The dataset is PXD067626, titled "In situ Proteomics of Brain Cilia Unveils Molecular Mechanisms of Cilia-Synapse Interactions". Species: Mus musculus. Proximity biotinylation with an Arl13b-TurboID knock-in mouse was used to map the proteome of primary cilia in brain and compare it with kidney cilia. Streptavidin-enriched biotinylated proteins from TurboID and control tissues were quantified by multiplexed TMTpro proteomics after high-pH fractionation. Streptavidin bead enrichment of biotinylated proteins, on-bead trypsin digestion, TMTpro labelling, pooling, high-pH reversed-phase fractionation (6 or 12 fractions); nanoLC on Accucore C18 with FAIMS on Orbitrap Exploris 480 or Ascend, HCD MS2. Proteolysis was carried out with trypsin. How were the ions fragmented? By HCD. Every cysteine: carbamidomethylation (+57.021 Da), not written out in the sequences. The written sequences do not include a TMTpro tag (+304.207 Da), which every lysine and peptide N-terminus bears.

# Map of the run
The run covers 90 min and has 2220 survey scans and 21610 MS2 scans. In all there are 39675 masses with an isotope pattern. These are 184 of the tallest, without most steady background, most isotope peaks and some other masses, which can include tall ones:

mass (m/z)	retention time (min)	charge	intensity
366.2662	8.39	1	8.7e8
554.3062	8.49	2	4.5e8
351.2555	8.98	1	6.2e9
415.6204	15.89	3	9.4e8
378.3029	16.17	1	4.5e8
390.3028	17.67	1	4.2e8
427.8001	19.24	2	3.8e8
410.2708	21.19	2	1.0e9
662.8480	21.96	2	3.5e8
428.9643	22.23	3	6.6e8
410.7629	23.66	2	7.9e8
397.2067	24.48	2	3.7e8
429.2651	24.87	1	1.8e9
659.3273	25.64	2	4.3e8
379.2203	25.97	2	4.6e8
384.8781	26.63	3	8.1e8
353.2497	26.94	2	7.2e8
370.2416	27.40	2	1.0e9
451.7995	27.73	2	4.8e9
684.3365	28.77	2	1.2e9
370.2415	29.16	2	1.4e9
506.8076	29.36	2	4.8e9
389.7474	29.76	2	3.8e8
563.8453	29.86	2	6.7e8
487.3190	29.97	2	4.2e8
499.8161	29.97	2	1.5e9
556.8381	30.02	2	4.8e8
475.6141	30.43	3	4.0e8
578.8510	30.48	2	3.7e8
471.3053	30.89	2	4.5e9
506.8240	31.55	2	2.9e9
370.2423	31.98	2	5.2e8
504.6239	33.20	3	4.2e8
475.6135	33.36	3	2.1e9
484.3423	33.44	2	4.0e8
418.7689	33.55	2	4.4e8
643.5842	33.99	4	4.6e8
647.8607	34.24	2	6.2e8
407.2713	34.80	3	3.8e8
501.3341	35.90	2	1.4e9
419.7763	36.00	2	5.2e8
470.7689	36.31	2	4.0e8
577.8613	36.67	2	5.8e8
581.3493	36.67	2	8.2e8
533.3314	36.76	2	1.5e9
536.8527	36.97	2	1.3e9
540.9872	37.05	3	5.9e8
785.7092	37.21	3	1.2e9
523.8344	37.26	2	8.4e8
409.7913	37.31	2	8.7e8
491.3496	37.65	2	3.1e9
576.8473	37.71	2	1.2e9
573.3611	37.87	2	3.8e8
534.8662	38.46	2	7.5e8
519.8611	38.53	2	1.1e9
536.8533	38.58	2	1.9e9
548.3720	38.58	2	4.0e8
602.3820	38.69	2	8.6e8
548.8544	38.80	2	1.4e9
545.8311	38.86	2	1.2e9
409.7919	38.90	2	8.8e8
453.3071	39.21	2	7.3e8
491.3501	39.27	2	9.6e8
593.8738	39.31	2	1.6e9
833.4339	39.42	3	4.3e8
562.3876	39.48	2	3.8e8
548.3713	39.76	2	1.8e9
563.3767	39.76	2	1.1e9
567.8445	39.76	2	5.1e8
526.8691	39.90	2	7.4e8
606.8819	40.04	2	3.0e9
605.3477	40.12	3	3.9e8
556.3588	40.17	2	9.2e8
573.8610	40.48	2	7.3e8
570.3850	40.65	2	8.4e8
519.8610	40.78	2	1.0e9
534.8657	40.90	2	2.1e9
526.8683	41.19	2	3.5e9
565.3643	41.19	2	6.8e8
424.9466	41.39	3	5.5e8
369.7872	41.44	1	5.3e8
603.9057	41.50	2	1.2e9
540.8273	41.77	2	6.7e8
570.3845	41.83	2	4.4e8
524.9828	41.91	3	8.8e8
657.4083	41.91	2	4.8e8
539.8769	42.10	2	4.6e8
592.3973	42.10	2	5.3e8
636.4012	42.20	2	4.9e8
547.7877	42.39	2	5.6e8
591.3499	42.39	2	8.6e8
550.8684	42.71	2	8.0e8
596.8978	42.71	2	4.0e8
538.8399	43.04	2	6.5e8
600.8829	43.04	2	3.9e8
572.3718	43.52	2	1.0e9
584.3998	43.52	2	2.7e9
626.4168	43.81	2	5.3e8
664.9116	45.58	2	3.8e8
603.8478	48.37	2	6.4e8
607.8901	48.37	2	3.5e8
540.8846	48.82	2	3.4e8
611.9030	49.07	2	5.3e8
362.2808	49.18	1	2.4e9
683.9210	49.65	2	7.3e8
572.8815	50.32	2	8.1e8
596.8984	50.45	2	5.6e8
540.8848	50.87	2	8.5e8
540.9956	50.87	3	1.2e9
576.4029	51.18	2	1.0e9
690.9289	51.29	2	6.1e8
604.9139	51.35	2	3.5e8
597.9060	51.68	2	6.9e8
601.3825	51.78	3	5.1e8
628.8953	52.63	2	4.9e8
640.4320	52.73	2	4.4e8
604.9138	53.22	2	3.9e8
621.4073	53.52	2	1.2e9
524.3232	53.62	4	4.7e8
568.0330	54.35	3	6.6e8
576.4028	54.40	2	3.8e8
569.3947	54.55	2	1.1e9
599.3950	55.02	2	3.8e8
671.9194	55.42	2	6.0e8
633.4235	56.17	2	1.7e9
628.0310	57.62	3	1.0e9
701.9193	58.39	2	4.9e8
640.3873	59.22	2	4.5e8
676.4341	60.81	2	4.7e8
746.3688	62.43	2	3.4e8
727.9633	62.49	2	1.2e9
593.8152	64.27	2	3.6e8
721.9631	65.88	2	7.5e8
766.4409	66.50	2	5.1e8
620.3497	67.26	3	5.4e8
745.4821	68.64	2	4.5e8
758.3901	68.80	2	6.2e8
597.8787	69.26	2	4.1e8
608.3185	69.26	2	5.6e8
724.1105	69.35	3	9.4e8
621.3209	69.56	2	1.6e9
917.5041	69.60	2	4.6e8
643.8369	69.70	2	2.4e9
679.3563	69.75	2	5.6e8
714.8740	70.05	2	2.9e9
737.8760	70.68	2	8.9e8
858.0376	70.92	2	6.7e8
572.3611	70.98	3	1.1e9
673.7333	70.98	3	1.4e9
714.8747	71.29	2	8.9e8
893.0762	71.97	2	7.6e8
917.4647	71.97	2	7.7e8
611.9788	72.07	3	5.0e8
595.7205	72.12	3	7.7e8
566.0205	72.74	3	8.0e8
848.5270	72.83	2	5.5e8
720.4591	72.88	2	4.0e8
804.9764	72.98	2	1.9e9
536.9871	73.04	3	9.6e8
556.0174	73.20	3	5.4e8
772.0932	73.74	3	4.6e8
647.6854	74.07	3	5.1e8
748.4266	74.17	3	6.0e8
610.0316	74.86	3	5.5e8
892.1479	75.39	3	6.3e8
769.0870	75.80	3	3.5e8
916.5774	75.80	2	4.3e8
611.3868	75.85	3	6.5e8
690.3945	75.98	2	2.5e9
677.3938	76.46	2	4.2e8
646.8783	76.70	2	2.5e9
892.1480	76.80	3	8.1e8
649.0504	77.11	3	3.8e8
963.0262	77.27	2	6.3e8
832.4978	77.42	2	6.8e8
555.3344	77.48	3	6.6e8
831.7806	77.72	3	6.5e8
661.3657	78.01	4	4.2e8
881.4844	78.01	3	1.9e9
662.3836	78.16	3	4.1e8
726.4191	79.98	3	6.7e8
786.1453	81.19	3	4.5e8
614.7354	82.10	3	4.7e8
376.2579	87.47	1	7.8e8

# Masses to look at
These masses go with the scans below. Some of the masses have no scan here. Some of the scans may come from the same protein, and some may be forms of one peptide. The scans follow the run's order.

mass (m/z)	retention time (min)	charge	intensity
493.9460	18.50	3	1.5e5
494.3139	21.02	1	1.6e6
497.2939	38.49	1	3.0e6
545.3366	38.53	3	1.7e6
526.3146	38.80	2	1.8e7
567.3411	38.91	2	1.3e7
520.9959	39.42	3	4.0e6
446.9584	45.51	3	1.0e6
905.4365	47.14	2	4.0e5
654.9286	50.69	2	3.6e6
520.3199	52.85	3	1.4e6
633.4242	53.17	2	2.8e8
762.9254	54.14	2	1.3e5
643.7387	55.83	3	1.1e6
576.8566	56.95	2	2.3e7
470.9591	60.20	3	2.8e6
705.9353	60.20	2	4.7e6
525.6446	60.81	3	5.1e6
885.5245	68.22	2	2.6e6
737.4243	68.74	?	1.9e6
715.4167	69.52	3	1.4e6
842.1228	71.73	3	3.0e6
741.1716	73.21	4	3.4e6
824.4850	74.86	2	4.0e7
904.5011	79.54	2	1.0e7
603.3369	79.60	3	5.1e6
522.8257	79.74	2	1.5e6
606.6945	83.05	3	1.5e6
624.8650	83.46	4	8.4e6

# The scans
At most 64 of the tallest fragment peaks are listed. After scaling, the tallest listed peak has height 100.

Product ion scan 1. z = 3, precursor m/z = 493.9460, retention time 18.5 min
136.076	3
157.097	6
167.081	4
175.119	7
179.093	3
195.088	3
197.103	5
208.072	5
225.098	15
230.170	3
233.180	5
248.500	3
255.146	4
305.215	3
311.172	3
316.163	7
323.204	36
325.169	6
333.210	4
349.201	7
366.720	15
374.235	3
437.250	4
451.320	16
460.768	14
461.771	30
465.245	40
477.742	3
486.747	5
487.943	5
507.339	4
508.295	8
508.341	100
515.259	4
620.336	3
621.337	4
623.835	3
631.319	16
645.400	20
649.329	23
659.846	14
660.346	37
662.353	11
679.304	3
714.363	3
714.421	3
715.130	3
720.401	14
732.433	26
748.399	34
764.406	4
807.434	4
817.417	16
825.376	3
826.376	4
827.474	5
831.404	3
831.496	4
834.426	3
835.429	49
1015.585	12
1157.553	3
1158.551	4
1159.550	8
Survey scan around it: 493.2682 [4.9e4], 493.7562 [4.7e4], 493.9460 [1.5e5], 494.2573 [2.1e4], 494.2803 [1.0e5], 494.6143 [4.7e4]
Annotated peaks: 451.32: y1 +K; 508.34: y2 +G; 645.40: y3 +H; 323.20: y3²⁺; 732.43: y4 +S; 366.72: y4²⁺; 831.50: y5 +V; 1015.59: y7 +PS; 508.30: y7²⁺; 465.25: b1 +C; 649.33: b3 +PS; 748.40: b4 +V; 835.43: b5 +S; 486.75: b6²⁺ +H; 515.26: b7²⁺ +G; 714.42: y4-H2O; 631.32: b3-H2O; 817.42: b5-H2O; 477.74: b6-H2O²⁺; 437.25: a1; 621.34: a3; 720.40: a4; 807.43: a5; 487.94: precursor-H2O³⁺; 195.09: HG internal; 197.10: SH-CO internal; 225.10: SH internal; 305.22: tag ion
Shortlist:
* CPSVSHGK, probability 0.99

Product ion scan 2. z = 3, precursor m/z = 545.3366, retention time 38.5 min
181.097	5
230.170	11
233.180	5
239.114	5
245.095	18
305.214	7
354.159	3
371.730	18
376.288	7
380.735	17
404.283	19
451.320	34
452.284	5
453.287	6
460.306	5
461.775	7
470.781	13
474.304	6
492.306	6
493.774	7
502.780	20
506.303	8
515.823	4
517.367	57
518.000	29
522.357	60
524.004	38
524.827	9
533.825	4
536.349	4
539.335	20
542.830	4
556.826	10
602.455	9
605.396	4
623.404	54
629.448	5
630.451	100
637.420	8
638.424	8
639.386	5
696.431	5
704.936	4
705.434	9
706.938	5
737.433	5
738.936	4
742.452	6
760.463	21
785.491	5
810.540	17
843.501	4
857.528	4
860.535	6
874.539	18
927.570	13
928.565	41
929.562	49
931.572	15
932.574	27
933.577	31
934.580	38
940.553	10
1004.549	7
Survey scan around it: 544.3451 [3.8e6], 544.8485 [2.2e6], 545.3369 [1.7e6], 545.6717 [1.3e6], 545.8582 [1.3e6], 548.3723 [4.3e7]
Annotated peaks: 451.32: y1 +K; 522.36: y2 +A; 623.40: y3 +T; 760.46: y4 +H; 380.74: y4²⁺; 1004.55: y6 +PM(+15.99); 502.78: y6²⁺; 404.28: b1 +V; 517.37: b2 +L; 630.45: b3 +I; 874.54: b5 +PM(+15.99); 506.30: b6²⁺ +H; 556.83: b7²⁺ +T; 605.40: y3-H2O; 742.45: y4-H2O; 371.73: y4-H2O²⁺; 843.50: y5-CH4SO; 940.55: y6-CH4SO; 470.78: y6-CH4SO²⁺; 493.77: y6-H2O²⁺; 810.54: b5-CH4SO; 376.29: a1; 602.46: a3; 524.00: precursor-CH4SO³⁺; 539.34: precursor-H2O³⁺; 239.11: HT internal; 245.10: PM(+15.99) internal; 305.21: tag ion
Shortlist:
* VLIPM(+15.99)HTAK, probability 0.99

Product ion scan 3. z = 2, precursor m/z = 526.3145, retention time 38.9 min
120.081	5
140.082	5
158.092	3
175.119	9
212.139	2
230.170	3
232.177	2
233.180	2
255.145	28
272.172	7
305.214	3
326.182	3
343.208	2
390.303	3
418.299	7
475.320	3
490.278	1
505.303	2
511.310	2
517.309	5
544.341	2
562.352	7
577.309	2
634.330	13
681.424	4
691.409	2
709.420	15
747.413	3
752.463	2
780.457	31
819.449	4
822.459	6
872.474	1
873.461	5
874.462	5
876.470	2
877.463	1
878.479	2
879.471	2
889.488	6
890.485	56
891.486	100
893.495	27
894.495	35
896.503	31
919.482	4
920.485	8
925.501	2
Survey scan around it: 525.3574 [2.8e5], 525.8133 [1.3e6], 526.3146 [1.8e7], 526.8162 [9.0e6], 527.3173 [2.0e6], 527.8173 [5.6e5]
Annotated peaks: 175.12: y1 +R; 272.17: y2 +P; 343.21: y3 +A; 490.28: y4 +F; 577.31: y5 +S; 634.33: y6 +G; 418.30: b1 +I; 475.32: b2 +G; 562.35: b3 +S; 709.42: b4 +F; 780.46: b5 +A; 158.09: y1-NH3; 255.15: y2-NH3; 326.18: y3-NH3; 544.34: b3-H2O; 691.41: b4-H2O; 390.30: a1; 681.42: a4; 752.46: a5; 517.31: precursor-H2O²⁺; 120.08: immonium F; 305.21: tag ion
Shortlist:
* IGSFAPR, probability 0.99

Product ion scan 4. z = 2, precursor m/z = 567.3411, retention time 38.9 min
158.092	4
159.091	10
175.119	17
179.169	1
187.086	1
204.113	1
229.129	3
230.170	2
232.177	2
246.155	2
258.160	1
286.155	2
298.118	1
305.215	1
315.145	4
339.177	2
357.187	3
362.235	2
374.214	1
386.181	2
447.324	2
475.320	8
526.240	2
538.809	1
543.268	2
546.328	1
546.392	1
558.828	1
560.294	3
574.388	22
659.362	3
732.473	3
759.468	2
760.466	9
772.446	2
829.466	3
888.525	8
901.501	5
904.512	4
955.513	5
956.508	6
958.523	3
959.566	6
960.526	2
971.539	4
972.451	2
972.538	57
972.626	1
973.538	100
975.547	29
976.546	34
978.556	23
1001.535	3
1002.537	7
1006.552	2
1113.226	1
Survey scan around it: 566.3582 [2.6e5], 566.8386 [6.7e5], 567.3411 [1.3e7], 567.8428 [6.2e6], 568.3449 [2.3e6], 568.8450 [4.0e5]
Annotated peaks: 175.12: y1 +R; 246.16: y2 +A; 374.21: y3 +Q; 560.29: y4 +W; 659.36: y5 +V; 772.45: y6 +I; 362.24: b1 +G; 475.32: b2 +I; 574.39: b3 +V; 760.47: b4 +W; 888.53: b5 +Q; 959.57: b6 +A; 158.09: y1-NH3; 229.13: y2-NH3; 357.19: y3-NH3; 543.27: y4-NH3; 447.32: a2; 546.39: a3; 732.47: a4; 558.83: precursor-NH3²⁺; 386.18: WQA internal; 159.09: immonium W; 305.22: tag ion
Shortlist:
* GIVWQAR, probability 0.99

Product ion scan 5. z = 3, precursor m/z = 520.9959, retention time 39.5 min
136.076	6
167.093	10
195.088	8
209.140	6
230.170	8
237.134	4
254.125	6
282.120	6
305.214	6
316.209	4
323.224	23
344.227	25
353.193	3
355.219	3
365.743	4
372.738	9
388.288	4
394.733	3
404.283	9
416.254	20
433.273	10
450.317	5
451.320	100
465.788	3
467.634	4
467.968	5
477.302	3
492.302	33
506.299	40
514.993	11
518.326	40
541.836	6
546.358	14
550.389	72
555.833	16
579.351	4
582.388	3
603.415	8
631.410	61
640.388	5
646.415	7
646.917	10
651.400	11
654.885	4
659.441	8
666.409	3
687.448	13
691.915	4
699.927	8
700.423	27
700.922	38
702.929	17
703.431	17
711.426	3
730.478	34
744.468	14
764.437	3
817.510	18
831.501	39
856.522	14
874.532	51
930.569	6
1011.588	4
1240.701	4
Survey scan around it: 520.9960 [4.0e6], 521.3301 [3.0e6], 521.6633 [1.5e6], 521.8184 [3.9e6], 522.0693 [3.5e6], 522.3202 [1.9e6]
Annotated peaks: 451.32: y1 +K; 550.39: y2 +V; 687.45: y3 +H; 344.23: y3²⁺; 744.47: y4 +G; 372.74: y4²⁺; 831.50: y5 +S; 416.25: y5²⁺; 930.57: y6 +V; 465.79: y6²⁺; 579.35: y8²⁺ +NL; 404.28: b1 +V; 518.33: b2 +N; 631.41: b3 +L; 730.48: b4 +V; 817.51: b5 +S; 874.53: b6 +G; 1011.59: b7 +H; 506.30: b7²⁺; 555.83: b8²⁺ +V; 856.52: b6-H2O; 603.42: a3; 514.99: precursor-H2O³⁺; 167.09: GH-CO internal; 195.09: GH internal; 209.14: HV-CO internal; 237.13: HV internal; 282.12: SGH internal; 305.21: tag ion
Shortlist:
* VNLVSGHVK, probability 0.99

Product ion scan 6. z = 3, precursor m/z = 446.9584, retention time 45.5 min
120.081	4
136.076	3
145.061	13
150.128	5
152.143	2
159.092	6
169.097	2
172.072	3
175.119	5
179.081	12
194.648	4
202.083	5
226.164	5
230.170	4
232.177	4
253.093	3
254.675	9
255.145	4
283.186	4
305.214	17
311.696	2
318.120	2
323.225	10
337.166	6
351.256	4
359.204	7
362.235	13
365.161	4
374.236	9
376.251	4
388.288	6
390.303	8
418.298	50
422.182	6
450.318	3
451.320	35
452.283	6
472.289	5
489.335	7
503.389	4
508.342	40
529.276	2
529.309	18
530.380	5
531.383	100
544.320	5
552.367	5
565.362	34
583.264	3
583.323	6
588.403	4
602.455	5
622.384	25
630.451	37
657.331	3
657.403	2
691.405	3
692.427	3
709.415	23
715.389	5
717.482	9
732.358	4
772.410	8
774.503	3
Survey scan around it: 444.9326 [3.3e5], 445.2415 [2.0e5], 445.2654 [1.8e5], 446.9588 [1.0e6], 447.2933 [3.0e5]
Annotated peaks: 451.32: y1 +K; 226.16: y1²⁺; 508.34: y2 +G; 254.68: y2²⁺; 565.36: y3 +G; 283.19: y3²⁺; 622.38: y4 +G; 311.70: y4²⁺; 709.42: y5 +S; 418.30: b1 +L; 531.38: b2 +L; 630.45: b3 +V; 717.48: b4 +S; 774.50: b5 +G; 691.41: y5-H2O; 452.28: y7-H2O²⁺; 390.30: a1; 503.39: a2; 602.46: a3; 145.06: SG internal; 172.07: GGG internal; 202.08: SGG internal; 305.21: tag ion
Shortlist:
* LLVSGGGK, probability 0.99

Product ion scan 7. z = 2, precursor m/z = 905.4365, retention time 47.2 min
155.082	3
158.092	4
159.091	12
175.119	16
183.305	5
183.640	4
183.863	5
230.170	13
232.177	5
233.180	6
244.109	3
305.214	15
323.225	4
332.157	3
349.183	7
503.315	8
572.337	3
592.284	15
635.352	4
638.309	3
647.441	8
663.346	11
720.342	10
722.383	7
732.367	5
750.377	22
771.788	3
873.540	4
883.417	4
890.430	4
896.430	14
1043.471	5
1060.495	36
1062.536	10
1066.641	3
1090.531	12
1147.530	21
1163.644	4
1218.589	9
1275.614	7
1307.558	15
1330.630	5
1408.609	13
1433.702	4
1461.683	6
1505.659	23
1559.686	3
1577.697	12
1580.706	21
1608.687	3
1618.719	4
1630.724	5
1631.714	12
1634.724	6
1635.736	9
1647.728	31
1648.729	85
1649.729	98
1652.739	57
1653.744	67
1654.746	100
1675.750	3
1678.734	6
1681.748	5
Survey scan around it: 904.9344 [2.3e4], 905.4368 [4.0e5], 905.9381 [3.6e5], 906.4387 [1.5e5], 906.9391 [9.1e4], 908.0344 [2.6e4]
Annotated peaks: 175.12: y1 +R; 349.18: y3 +SS; 592.28: y5 +GW; 720.34: y6 +Q; 1060.50: y9 +PGW; 1147.53: y10 +S; 1307.56: y11 +C; 1408.61: y12 +T; 503.32: b2 +PT; 663.35: b3 +C; 750.38: b4 +S; 1090.53: b7 +PGW; 1218.59: b8 +Q; 1275.61: b9 +G; 1461.68: b10 +W; 158.09: y1-NH3; 332.16: y3-NH3; 1043.47: y9-NH3; 732.37: b4-H2O; 1618.72: b12-NH3; 635.35: a3; 722.38: a4; 1062.54: a7; 1433.70: a10; 896.43: precursor-H2O²⁺; 159.09: immonium W; 305.21: tag ion
Shortlist:
* PTCSPGWQGWSSR, probability 0.99

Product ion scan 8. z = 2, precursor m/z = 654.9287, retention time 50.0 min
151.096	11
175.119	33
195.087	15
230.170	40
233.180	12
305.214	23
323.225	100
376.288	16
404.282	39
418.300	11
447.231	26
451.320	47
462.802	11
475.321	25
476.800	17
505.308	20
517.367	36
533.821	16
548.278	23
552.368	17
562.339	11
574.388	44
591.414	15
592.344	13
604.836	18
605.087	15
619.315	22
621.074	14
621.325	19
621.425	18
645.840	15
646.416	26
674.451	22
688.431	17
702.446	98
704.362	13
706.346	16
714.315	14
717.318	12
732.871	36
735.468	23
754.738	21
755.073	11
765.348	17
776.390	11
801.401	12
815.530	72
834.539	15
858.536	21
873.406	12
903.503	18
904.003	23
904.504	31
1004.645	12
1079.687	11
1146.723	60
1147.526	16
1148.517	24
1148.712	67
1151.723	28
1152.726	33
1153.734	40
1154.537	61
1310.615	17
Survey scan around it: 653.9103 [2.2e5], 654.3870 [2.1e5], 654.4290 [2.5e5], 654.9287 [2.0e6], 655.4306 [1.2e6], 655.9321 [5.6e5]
Annotated peaks: 451.32: y1 +K; 621.43: y3 +GL; 735.47: y4 +N; 834.54: y5 +V; 475.32: b2 +GL; 574.39: b3 +V; 688.43: b4 +N; 858.54: b6 +GL; 646.42: precursor-NH3²⁺; 305.21: tag ion
Shortlist:
* GLVNGLK, probability 0.85

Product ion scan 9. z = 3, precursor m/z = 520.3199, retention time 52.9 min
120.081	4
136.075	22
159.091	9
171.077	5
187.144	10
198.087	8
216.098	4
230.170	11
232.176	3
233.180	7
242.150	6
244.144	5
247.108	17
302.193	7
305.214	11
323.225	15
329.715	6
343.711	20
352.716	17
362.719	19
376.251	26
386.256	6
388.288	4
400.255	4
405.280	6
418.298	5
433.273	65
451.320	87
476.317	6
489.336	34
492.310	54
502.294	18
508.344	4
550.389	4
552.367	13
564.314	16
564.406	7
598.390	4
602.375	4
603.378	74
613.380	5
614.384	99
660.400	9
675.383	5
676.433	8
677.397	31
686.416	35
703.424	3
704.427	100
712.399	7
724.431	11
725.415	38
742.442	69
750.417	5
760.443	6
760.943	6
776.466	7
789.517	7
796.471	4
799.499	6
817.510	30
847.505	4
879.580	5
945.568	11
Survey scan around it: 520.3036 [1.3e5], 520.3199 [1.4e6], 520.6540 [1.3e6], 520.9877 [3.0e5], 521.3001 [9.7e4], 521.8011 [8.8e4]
Annotated peaks: 451.32: y1 +K; 614.38: y2 +Y; 742.44: y3 +Q; 376.25: b1 +A; 489.34: b2 +L; 603.38: b3 +N; 704.43: b4 +T; 817.51: b5 +L; 945.57: b6 +Q; 724.43: y3-H2O; 725.42: y3-NH3; 686.42: b4-H2O; 799.50: b5-H2O; 676.43: a4; 789.52: a5; 198.09: NT-H2O internal; 216.10: NT internal; 242.15: LQ internal; 136.08: immonium Y; 305.21: tag ion
Shortlist:
* ALNTLQYK, probability 0.99

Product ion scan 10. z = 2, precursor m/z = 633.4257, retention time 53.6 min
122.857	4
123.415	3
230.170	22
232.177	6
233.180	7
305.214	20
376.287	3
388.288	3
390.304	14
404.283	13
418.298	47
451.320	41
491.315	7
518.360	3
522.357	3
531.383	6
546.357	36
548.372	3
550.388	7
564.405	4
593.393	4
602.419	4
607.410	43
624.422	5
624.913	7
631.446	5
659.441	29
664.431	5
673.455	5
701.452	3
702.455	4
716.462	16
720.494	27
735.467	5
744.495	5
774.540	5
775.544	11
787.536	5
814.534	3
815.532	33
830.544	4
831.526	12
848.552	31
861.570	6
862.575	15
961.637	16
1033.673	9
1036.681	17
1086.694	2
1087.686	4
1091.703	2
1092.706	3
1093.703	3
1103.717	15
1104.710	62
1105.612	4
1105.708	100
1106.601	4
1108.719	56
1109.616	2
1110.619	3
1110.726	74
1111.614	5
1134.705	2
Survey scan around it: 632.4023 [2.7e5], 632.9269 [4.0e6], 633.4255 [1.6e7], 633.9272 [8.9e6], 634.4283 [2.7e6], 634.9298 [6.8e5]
Annotated peaks: 451.32: y1 +K; 522.36: y2 +A; 593.39: y3 +A; 664.43: y4 +A; 735.47: y5 +A; 848.55: y6 +L; 418.30: b1 +L; 531.38: b2 +L; 602.42: b3 +A; 673.46: b4 +A; 744.50: b5 +A; 815.53: b6 +A; 831.53: y6-NH3; 390.30: a1; 787.54: a6; 624.42: precursor-H2O²⁺; 624.91: precursor-NH3²⁺; 305.21: tag ion
Shortlist:
* LLAAAAK, probability 0.99

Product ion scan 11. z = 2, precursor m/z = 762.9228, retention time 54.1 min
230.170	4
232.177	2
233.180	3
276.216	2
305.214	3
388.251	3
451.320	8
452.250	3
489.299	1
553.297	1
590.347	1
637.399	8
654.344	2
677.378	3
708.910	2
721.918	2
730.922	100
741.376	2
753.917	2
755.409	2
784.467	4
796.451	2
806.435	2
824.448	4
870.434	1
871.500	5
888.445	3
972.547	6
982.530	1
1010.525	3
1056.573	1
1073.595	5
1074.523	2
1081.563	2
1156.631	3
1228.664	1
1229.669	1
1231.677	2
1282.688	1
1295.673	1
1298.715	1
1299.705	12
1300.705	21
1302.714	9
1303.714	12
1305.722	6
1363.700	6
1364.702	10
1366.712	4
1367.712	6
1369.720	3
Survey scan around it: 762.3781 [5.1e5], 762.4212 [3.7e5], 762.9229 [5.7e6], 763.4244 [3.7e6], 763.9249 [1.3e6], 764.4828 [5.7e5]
Annotated peaks: 451.32: y1 +K; 637.40: y2 +W; 784.47: y3 +F; 871.50: y4 +S; 972.55: y5 +T; 1073.60: y6 +T; 452.25: b1 +M(+15.99); 553.30: b2 +T; 654.34: b3 +T; 741.38: b4 +S; 888.45: b5 +F; 1074.52: b6 +W; 1056.57: y6-NH3; 489.30: b2-CH4SO; 590.35: b3-CH4SO; 677.38: b4-CH4SO; 824.45: b5-CH4SO; 870.43: b5-H2O; 1010.53: b6-CH4SO; 730.92: precursor-CH4SO²⁺; 753.92: precursor-H2O²⁺; 305.21: tag ion
Shortlist:
* M(+15.99)TTSFWK, probability 0.99

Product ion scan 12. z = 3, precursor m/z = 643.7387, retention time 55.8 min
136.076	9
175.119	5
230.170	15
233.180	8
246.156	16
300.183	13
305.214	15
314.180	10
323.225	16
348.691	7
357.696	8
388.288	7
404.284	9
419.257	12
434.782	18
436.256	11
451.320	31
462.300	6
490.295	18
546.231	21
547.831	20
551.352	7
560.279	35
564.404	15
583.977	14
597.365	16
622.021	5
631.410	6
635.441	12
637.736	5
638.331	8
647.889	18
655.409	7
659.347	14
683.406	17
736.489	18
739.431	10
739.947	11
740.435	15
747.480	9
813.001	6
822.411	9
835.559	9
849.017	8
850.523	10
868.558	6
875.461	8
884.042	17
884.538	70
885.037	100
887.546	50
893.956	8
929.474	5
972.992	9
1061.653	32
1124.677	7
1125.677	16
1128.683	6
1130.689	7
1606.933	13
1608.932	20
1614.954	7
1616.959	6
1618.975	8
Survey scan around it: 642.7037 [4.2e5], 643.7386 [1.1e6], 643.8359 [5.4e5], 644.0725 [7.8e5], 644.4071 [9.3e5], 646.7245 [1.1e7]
Annotated peaks: 451.32: y1 +K; 564.40: y2 +L; 635.44: y3 +A; 736.49: y4 +T; 835.56: y5 +V; 1061.65: y7 +PE; 747.48: y8²⁺ +K; 436.26: b1 +M; 868.56: b2 +K; 434.78: b2²⁺; 547.83: b4²⁺ +PE; 597.37: b5²⁺ +V; 647.89: b6²⁺ +T; 683.41: b7²⁺ +A; 739.95: b8²⁺ +L; 637.74: precursor-H2O³⁺; 305.21: tag ion
Shortlist:
* MKPEVTALK, probability 0.99

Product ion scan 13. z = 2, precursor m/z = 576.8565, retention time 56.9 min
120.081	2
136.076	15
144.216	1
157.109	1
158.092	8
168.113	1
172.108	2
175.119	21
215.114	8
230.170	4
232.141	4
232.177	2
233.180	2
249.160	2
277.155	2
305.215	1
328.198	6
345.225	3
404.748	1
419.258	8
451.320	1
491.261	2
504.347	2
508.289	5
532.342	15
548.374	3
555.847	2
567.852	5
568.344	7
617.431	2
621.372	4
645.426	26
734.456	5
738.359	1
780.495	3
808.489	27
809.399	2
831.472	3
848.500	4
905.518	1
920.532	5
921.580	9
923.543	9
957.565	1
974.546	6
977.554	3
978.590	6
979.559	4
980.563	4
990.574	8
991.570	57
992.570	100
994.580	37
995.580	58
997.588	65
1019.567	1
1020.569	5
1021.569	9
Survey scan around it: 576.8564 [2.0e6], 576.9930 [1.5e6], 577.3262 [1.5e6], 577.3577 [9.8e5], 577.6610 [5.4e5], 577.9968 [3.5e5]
Annotated peaks: 175.12: y1 +R; 232.14: y2 +G; 345.23: y3 +L; 508.29: y4 +Y; 621.37: y5 +L; 734.46: y6 +L; 419.26: b1 +N; 532.34: b2 +L; 645.43: b3 +L; 808.49: b4 +Y; 921.58: b5 +L; 978.59: b6 +G; 157.11: y1-H2O; 158.09: y1-NH3; 215.11: y2-NH3; 328.20: y3-NH3; 491.26: y4-NH3; 504.35: a2; 617.43: a3; 780.50: a4; 567.85: precursor-H2O²⁺; 568.34: precursor-NH3²⁺; 136.08: immonium Y; 305.22: tag ion
Shortlist:
* NLLYLGR, probability 0.99

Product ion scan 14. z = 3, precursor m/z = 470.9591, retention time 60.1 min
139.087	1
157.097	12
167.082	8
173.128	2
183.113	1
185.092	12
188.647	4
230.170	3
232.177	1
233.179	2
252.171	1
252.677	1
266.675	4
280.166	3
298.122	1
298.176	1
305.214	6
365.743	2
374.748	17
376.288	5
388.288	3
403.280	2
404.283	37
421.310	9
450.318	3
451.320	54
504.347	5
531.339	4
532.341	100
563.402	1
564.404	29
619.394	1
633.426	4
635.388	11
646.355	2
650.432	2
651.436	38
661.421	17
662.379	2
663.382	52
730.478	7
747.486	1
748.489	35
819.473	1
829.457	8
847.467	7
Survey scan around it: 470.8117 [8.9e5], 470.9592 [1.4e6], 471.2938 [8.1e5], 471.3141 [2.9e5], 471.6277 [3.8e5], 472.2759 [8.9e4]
Annotated peaks: 451.32: y1 +K; 564.40: y2 +L; 651.44: y3 +S; 748.49: y4 +P; 374.75: y4²⁺; 404.28: b1 +V; 532.34: b2 +Q; 663.38: b3 +M; 847.47: b5 +PS; 633.43: y3-H2O; 730.48: y4-H2O; 365.74: y4-H2O²⁺; 646.36: b3-NH3; 829.46: b5-H2O; 376.29: a1; 504.35: a2; 635.39: a3; 819.47: a5; 157.10: PS-CO internal; 167.08: PS-H2O internal; 185.09: PS internal; 280.17: PSL-H2O internal; 298.18: PSL internal; 305.21: tag ion
Shortlist:
* VQMPSLK, probability 0.99

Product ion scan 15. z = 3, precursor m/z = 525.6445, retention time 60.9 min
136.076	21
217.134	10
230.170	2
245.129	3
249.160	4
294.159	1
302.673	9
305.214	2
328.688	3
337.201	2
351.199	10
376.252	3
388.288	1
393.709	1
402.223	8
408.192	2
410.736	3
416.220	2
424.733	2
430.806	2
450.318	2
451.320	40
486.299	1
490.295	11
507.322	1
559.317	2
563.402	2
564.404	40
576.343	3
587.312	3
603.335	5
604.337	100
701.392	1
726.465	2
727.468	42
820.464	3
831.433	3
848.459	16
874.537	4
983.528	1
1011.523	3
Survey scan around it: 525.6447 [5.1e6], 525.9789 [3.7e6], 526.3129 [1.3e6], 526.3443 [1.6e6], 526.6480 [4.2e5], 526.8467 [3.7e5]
Annotated peaks: 451.32: y1 +K; 564.40: y2 +I; 727.47: y3 +Y; 874.54: y4 +F; 486.30: y5²⁺ +P; 376.25: b1 +A; 490.30: b2 +N; 604.34: b3 +N; 701.39: b4 +P; 848.46: b5 +F; 1011.52: b6 +Y; 587.31: b3-NH3; 831.43: b5-NH3; 576.34: a3; 820.46: a5; 983.53: a6; 217.13: PF-CO internal; 245.13: PF internal; 408.19: PFY internal; 136.08: immonium Y; 305.21: tag ion
Shortlist:
* ANNPFYIK, probability 0.99

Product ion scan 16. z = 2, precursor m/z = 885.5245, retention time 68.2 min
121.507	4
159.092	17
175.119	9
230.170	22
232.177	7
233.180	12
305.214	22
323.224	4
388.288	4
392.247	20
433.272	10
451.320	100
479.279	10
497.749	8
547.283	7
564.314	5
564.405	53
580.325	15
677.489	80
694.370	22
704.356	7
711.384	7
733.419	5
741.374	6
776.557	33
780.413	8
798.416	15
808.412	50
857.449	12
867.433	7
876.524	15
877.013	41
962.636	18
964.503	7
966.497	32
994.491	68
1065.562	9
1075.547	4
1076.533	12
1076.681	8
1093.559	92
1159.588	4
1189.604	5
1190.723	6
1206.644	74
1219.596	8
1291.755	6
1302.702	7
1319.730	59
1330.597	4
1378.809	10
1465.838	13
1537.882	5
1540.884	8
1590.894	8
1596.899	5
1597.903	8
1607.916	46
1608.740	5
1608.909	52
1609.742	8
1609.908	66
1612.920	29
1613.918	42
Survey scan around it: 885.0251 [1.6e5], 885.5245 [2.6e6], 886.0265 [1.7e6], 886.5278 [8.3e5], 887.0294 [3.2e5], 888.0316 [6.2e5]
Annotated peaks: 451.32: y1 +K; 564.41: y2 +I; 677.49: y3 +L; 776.56: y4 +V; 962.64: y5 +W; 1076.68: y6 +N; 1190.72: y7 +N; 1378.81: y9 +ST; 392.25: b1 +S; 479.28: b2 +S; 580.33: b3 +T; 694.37: b4 +N; 808.41: b5 +N; 994.49: b6 +W; 1093.56: b7 +V; 1206.64: b8 +L; 1319.73: b9 +I; 1075.55: b7-H2O; 1076.53: b7-NH3; 1302.70: b9-NH3; 780.41: a5; 966.50: a6; 1065.56: a7; 876.52: precursor-H2O²⁺; 877.01: precursor-NH3²⁺; 159.09: immonium W; 305.21: tag ion
Shortlist:
* SSTNNWVLIK, probability 0.99

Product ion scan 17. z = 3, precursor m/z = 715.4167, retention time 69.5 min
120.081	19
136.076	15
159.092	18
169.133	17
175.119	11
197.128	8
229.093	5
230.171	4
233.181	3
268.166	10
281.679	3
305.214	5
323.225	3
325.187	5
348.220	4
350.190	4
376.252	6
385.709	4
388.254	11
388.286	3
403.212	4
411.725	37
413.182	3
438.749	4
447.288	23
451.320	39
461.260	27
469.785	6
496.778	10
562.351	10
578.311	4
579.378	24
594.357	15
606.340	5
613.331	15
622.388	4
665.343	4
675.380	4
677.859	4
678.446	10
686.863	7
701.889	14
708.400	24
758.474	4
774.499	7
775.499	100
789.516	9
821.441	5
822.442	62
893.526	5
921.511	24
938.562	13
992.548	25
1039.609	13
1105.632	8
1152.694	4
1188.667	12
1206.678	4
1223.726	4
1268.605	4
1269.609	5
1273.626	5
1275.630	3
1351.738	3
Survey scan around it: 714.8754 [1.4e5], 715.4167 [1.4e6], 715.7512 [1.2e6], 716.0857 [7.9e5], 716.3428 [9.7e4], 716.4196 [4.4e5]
Annotated peaks: 451.32: y1 +K; 579.38: y2 +Q; 678.45: y3 +V; 775.50: y4 +P; 388.25: y4²⁺; 938.56: y5 +Y; 469.79: y5²⁺; 1039.61: y6 +T; 1152.69: y7 +I; 1223.73: y8 +A; 376.25: b1 +A; 447.29: b2 +A; 594.36: b3 +F; 708.40: b4 +N; 822.44: b5 +N; 921.51: b6 +V; 992.55: b7 +A; 1105.63: b8 +I; 1206.68: b9 +T; 562.35: y2-NH3; 281.68: y2-NH3²⁺; 758.47: y4-NH3; 1188.67: b9-H2O; 1351.74: b10-H2O; 169.13: PV-CO internal; 197.13: PV internal; 229.09: NN internal; 325.19: PVQ internal; 120.08: immonium F; 136.08: immonium Y; 305.21: tag ion
Shortlist:
* AAFNNVAITYPVQK, probability 0.99

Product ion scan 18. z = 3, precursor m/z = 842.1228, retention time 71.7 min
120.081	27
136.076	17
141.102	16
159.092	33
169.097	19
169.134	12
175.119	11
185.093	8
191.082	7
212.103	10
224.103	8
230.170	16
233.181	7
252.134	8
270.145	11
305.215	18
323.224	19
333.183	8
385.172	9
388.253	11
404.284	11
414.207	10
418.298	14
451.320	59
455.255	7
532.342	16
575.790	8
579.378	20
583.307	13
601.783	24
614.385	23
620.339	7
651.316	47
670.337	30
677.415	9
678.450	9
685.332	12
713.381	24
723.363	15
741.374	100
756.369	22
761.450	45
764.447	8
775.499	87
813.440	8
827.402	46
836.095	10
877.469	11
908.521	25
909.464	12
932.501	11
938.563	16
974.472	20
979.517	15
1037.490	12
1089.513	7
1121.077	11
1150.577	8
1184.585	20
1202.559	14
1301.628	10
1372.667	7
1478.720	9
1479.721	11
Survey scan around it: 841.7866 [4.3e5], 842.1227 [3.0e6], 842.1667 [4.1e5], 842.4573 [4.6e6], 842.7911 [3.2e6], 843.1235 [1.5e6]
Against scan 17, this peptide measures about 380.12 Da heavier. Shared peaks include scan 17's y1, y2, y3, y4, y4²⁺ and y5. Shifted by that mass: scan 17's b1 to 756.37 (b4 here), b2 to 827.40 (b5 here), b3 to 974.47 (b6 here), b5 to 1202.56 (b8 here), b6 to 1301.63 (b9 here).
Annotated peaks: 451.32: y1 +K; 579.38: y2 +Q; 678.45: y3 +V; 775.50: y4 +P; 388.25: y4²⁺; 938.56: y5 +Y; 685.33: b3 +GYC; 756.37: b4 +A; 827.40: b5 +A; 974.47: b6 +F; 1202.56: b8 +NN; 1301.63: b9 +V; 1372.67: b10 +A; 120.08: immonium F; 136.08: immonium Y; 305.22: tag ion
Shortlist:
* GYCAAFNNVAITYPVQK, probability 0.99

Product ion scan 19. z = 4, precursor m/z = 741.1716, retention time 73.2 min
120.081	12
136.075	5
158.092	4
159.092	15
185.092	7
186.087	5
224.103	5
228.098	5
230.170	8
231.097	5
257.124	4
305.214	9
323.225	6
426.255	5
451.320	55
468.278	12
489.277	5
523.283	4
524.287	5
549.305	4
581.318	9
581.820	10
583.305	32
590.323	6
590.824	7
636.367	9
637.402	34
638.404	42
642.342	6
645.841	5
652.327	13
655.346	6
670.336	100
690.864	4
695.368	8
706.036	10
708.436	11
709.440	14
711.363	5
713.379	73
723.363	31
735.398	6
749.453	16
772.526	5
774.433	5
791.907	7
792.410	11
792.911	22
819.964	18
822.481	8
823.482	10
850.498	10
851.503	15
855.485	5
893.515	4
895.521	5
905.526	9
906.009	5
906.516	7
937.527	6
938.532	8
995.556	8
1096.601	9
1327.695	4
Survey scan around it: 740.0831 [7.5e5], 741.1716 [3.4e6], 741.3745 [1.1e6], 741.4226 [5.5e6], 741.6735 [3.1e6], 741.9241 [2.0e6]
Annotated peaks: 451.32: y1 +K; 819.96: y11²⁺; 855.49: y12²⁺ +A; 468.28: b1 +Y; 136.08: immonium Y; 305.21: tag ion
Shortlist:
* YPITQCLAAP(+15.99)GVYRMVLQQK with an M+1 precursor, probability 0.30
* YPITQCLAAPGVYRM(+15.99)VLQQK with an M+1 precursor, probability 0.05

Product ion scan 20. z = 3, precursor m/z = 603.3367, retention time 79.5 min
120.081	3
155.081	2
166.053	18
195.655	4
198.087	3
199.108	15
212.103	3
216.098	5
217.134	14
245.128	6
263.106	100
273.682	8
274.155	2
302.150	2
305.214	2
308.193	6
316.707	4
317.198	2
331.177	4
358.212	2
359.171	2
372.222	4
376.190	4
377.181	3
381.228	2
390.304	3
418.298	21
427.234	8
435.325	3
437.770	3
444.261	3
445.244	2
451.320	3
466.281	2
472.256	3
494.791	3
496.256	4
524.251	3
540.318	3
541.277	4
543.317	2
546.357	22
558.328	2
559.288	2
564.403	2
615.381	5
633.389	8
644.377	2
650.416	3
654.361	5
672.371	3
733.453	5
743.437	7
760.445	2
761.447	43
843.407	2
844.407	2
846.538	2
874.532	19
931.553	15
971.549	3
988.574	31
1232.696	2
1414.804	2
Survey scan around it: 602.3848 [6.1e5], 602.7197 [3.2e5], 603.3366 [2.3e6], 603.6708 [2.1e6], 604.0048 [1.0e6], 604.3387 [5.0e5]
Annotated peaks: 166.05: y1 +M(+15.99); 263.11: y2 +P; 376.19: y3 +L; 418.30: b1 +I; 546.36: b2 +Q; 633.39: b3 +S; 761.45: b4 +Q; 874.53: b5 +I; 931.55: b6 +G; 988.57: b7 +G; 1232.70: b9 +PF; 199.11: y2-CH4SO; 615.38: b3-H2O; 743.44: b4-H2O; 971.55: b7-NH3; 1414.80: b11-H2O; 390.30: a1; 733.45: a4; 846.54: a5; 155.08: GP internal; 198.09: QS-H2O internal; 212.10: GGP internal; 216.10: QS internal; 217.13: PF-CO internal; 245.13: PF internal; 302.15: GPF internal; 358.21: PFL internal; 359.17: GGPF internal; 445.24: PFLS internal; 558.33: PFLSL internal; 120.08: immonium F; 305.21: tag ion
Shortlist:
* IQSQIGGPFLSLPM(+15.99), probability 0.98

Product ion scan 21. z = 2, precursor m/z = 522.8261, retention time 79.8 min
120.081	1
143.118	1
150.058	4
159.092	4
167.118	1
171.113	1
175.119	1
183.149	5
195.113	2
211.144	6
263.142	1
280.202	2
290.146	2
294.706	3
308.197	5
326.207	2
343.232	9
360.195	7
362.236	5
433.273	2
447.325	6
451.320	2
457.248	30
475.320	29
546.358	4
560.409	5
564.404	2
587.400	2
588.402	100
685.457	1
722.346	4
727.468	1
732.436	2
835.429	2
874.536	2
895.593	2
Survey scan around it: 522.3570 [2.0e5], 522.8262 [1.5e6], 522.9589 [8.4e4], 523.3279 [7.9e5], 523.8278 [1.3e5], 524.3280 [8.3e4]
Annotated peaks: 150.06: y1 +M; 263.14: y2 +L; 360.20: y3 +P; 457.25: y4 +P; 362.24: b1 +G; 475.32: b2 +I; 588.40: b3 +L; 685.46: b4 +P; 895.59: b6 +PL; 447.33: a2; 560.41: a3; 167.12: PP-CO internal; 183.15: LP-CO internal; 195.11: PP internal; 211.14: LP internal; 308.20: LPP internal
Shortlist:
* GILPPLM, probability 0.99

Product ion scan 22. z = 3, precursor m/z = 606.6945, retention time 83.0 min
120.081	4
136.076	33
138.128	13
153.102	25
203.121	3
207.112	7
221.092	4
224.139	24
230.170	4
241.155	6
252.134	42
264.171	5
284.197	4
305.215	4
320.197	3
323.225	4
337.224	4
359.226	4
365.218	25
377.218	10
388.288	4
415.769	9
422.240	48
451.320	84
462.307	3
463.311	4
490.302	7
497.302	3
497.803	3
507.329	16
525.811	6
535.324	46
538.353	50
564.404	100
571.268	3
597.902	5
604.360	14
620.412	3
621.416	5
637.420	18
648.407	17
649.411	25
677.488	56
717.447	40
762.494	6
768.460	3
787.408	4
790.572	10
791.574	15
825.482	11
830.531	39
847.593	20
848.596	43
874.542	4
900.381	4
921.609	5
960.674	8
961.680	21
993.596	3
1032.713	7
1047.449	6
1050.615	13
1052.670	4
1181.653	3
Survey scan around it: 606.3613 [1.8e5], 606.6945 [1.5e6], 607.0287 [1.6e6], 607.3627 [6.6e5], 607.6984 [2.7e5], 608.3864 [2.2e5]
Annotated peaks: 451.32: y1 +K; 538.35: y2 +S; 637.42: y3 +V; 768.46: y4 +M; 825.48: y5 +G; 604.36: b3 +ALD; 717.45: b4 +L; 830.53: b5 +L; 993.60: b6 +Y; 1050.62: b7 +G; 1181.65: b8 +M; 136.08: immonium Y; 305.22: tag ion
Shortlist:
* ALDLLYGMVSK, probability 0.99

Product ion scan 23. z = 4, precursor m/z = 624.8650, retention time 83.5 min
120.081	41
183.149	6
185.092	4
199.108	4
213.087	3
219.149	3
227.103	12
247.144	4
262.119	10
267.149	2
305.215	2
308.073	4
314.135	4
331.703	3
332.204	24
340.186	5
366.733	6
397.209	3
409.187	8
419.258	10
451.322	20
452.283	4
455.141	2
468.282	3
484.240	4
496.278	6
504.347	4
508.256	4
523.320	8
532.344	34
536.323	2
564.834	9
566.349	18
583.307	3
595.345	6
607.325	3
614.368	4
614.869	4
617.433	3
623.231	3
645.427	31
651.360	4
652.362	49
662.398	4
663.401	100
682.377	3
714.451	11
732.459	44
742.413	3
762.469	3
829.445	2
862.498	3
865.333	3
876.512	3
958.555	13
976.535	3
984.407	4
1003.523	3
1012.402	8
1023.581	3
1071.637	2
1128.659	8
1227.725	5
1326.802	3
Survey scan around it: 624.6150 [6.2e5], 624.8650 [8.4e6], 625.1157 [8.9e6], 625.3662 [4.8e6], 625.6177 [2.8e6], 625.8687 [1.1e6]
Annotated peaks: 451.32: y1 +K; 566.35: y2 +D; 663.40: y3 +P; 332.20: y3²⁺; 762.47: y4 +V; 876.51: y5 +N; 1023.58: y6 +F; 419.26: b1 +N; 532.34: b2 +L; 645.43: b3 +I; 732.46: b4 +S; 958.56: b6 +PE; 1071.64: b7 +L; 1128.66: b8 +G; 1227.73: b9 +V; 1326.80: b10 +V; 714.45: b4-H2O; 504.35: a2; 617.43: a3; 185.09: SP internal; 199.11: PE-CO internal; 213.09: PD internal; 219.15: VF-CO internal; 227.10: PE internal; 247.14: VF internal; 262.12: FN internal; 314.14: SPE internal; 340.19: PEL internal; 397.21: PELG internal; 409.19: FFN internal; 496.28: PELGV internal; 508.26: VFFN internal; 595.35: PELGVV internal; 120.08: immonium F; 305.22: tag ion
Shortlist:
* NLISPELGVVFFNVPDK, probability 0.99

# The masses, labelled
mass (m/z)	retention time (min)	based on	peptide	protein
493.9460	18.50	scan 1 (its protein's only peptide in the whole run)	CPSVSHGK	Rgs9 (rests on one peptide)
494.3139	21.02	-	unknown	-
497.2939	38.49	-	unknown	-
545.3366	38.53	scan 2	VLIPM(+15.99)HTAK	Ppp2r5a
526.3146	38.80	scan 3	IGSFAPR	Serac1
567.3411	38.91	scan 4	GIVWQAR	Serac1
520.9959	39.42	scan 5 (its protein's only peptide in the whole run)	VNLVSGHVK	Dcaf7 (rests on one peptide)
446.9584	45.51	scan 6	LLVSGGGK	Gpt2
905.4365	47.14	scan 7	PTCSPGWQGWSSR	Clstn1
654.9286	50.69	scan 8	GLVNGLK	Map1a
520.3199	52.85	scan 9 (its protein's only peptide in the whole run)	ALNTLQYK	Appl1 (rests on one peptide)
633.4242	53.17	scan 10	LLAAAAK	Serac1
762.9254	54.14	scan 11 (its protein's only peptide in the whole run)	M(+15.99)TTSFWK	Mrpl35 (rests on one peptide)
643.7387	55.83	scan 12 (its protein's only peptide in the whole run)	MKPEVTALK	Etnk1 (rests on one peptide)
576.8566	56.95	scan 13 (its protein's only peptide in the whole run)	NLLYLGR	Etfrf1 (rests on one peptide)
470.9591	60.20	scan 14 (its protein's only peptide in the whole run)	VQMPSLK	Ahnak2 (rests on one peptide)
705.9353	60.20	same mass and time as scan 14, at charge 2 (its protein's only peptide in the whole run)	VQMPSLK	Ahnak2 (rests on one peptide)
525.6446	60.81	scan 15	ANNPFYIK	Ap3d1
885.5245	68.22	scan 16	SSTNNWVLIK	Ap3d1
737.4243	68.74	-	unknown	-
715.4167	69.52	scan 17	AAFNNVAITYPVQK	Slc25a51
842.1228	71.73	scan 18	GYCAAFNNVAITYPVQK	Slc25a51
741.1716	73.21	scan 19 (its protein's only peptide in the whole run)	YPITQCLAAP(+15.99)GVYRMVLQQK with an M+1 precursor (only a guess)	Acsm1, if the peptide is right (rests on one peptide)
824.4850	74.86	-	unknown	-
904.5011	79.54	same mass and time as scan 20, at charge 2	IQSQIGGPFLSLPM(+15.99)	Slc25a51
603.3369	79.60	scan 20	IQSQIGGPFLSLPM(+15.99)	Slc25a51
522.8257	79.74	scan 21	GILPPLM	Slc25a51
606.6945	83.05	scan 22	ALDLLYGMVSK	Ap3d1
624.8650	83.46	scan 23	NLISPELGVVFFNVPDK	Map1a

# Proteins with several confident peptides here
- Scans 3, 4 and 10: 3 peptides of Protein SERAC1 (Serac1, Q3U213). These scans cover residues 14-20, 89-95 and 105-111 of its 654 residues.
- Scans 8 and 23: 2 peptides of Microtubule-associated protein 1A (Map1a, Q9QYR6). These scans cover residues 126-142 and 2642-2648 of its 2776 residues.
- Scans 15, 16 and 22: 3 peptides of AP-3 complex subunit delta-1 (Ap3d1, O54774). These scans cover residues 231-240, 360-370 and 677-684 of its 1199 residues.
- Scans 17, 18, 20 and 21: 4 peptides of Mitochondrial nicotinamide adenine dinucleotide transporter SLC25A51 (Slc25a51, Q5HZI9). These scans cover residues 37-53, 83-89 and 240-253 of its 298 residues.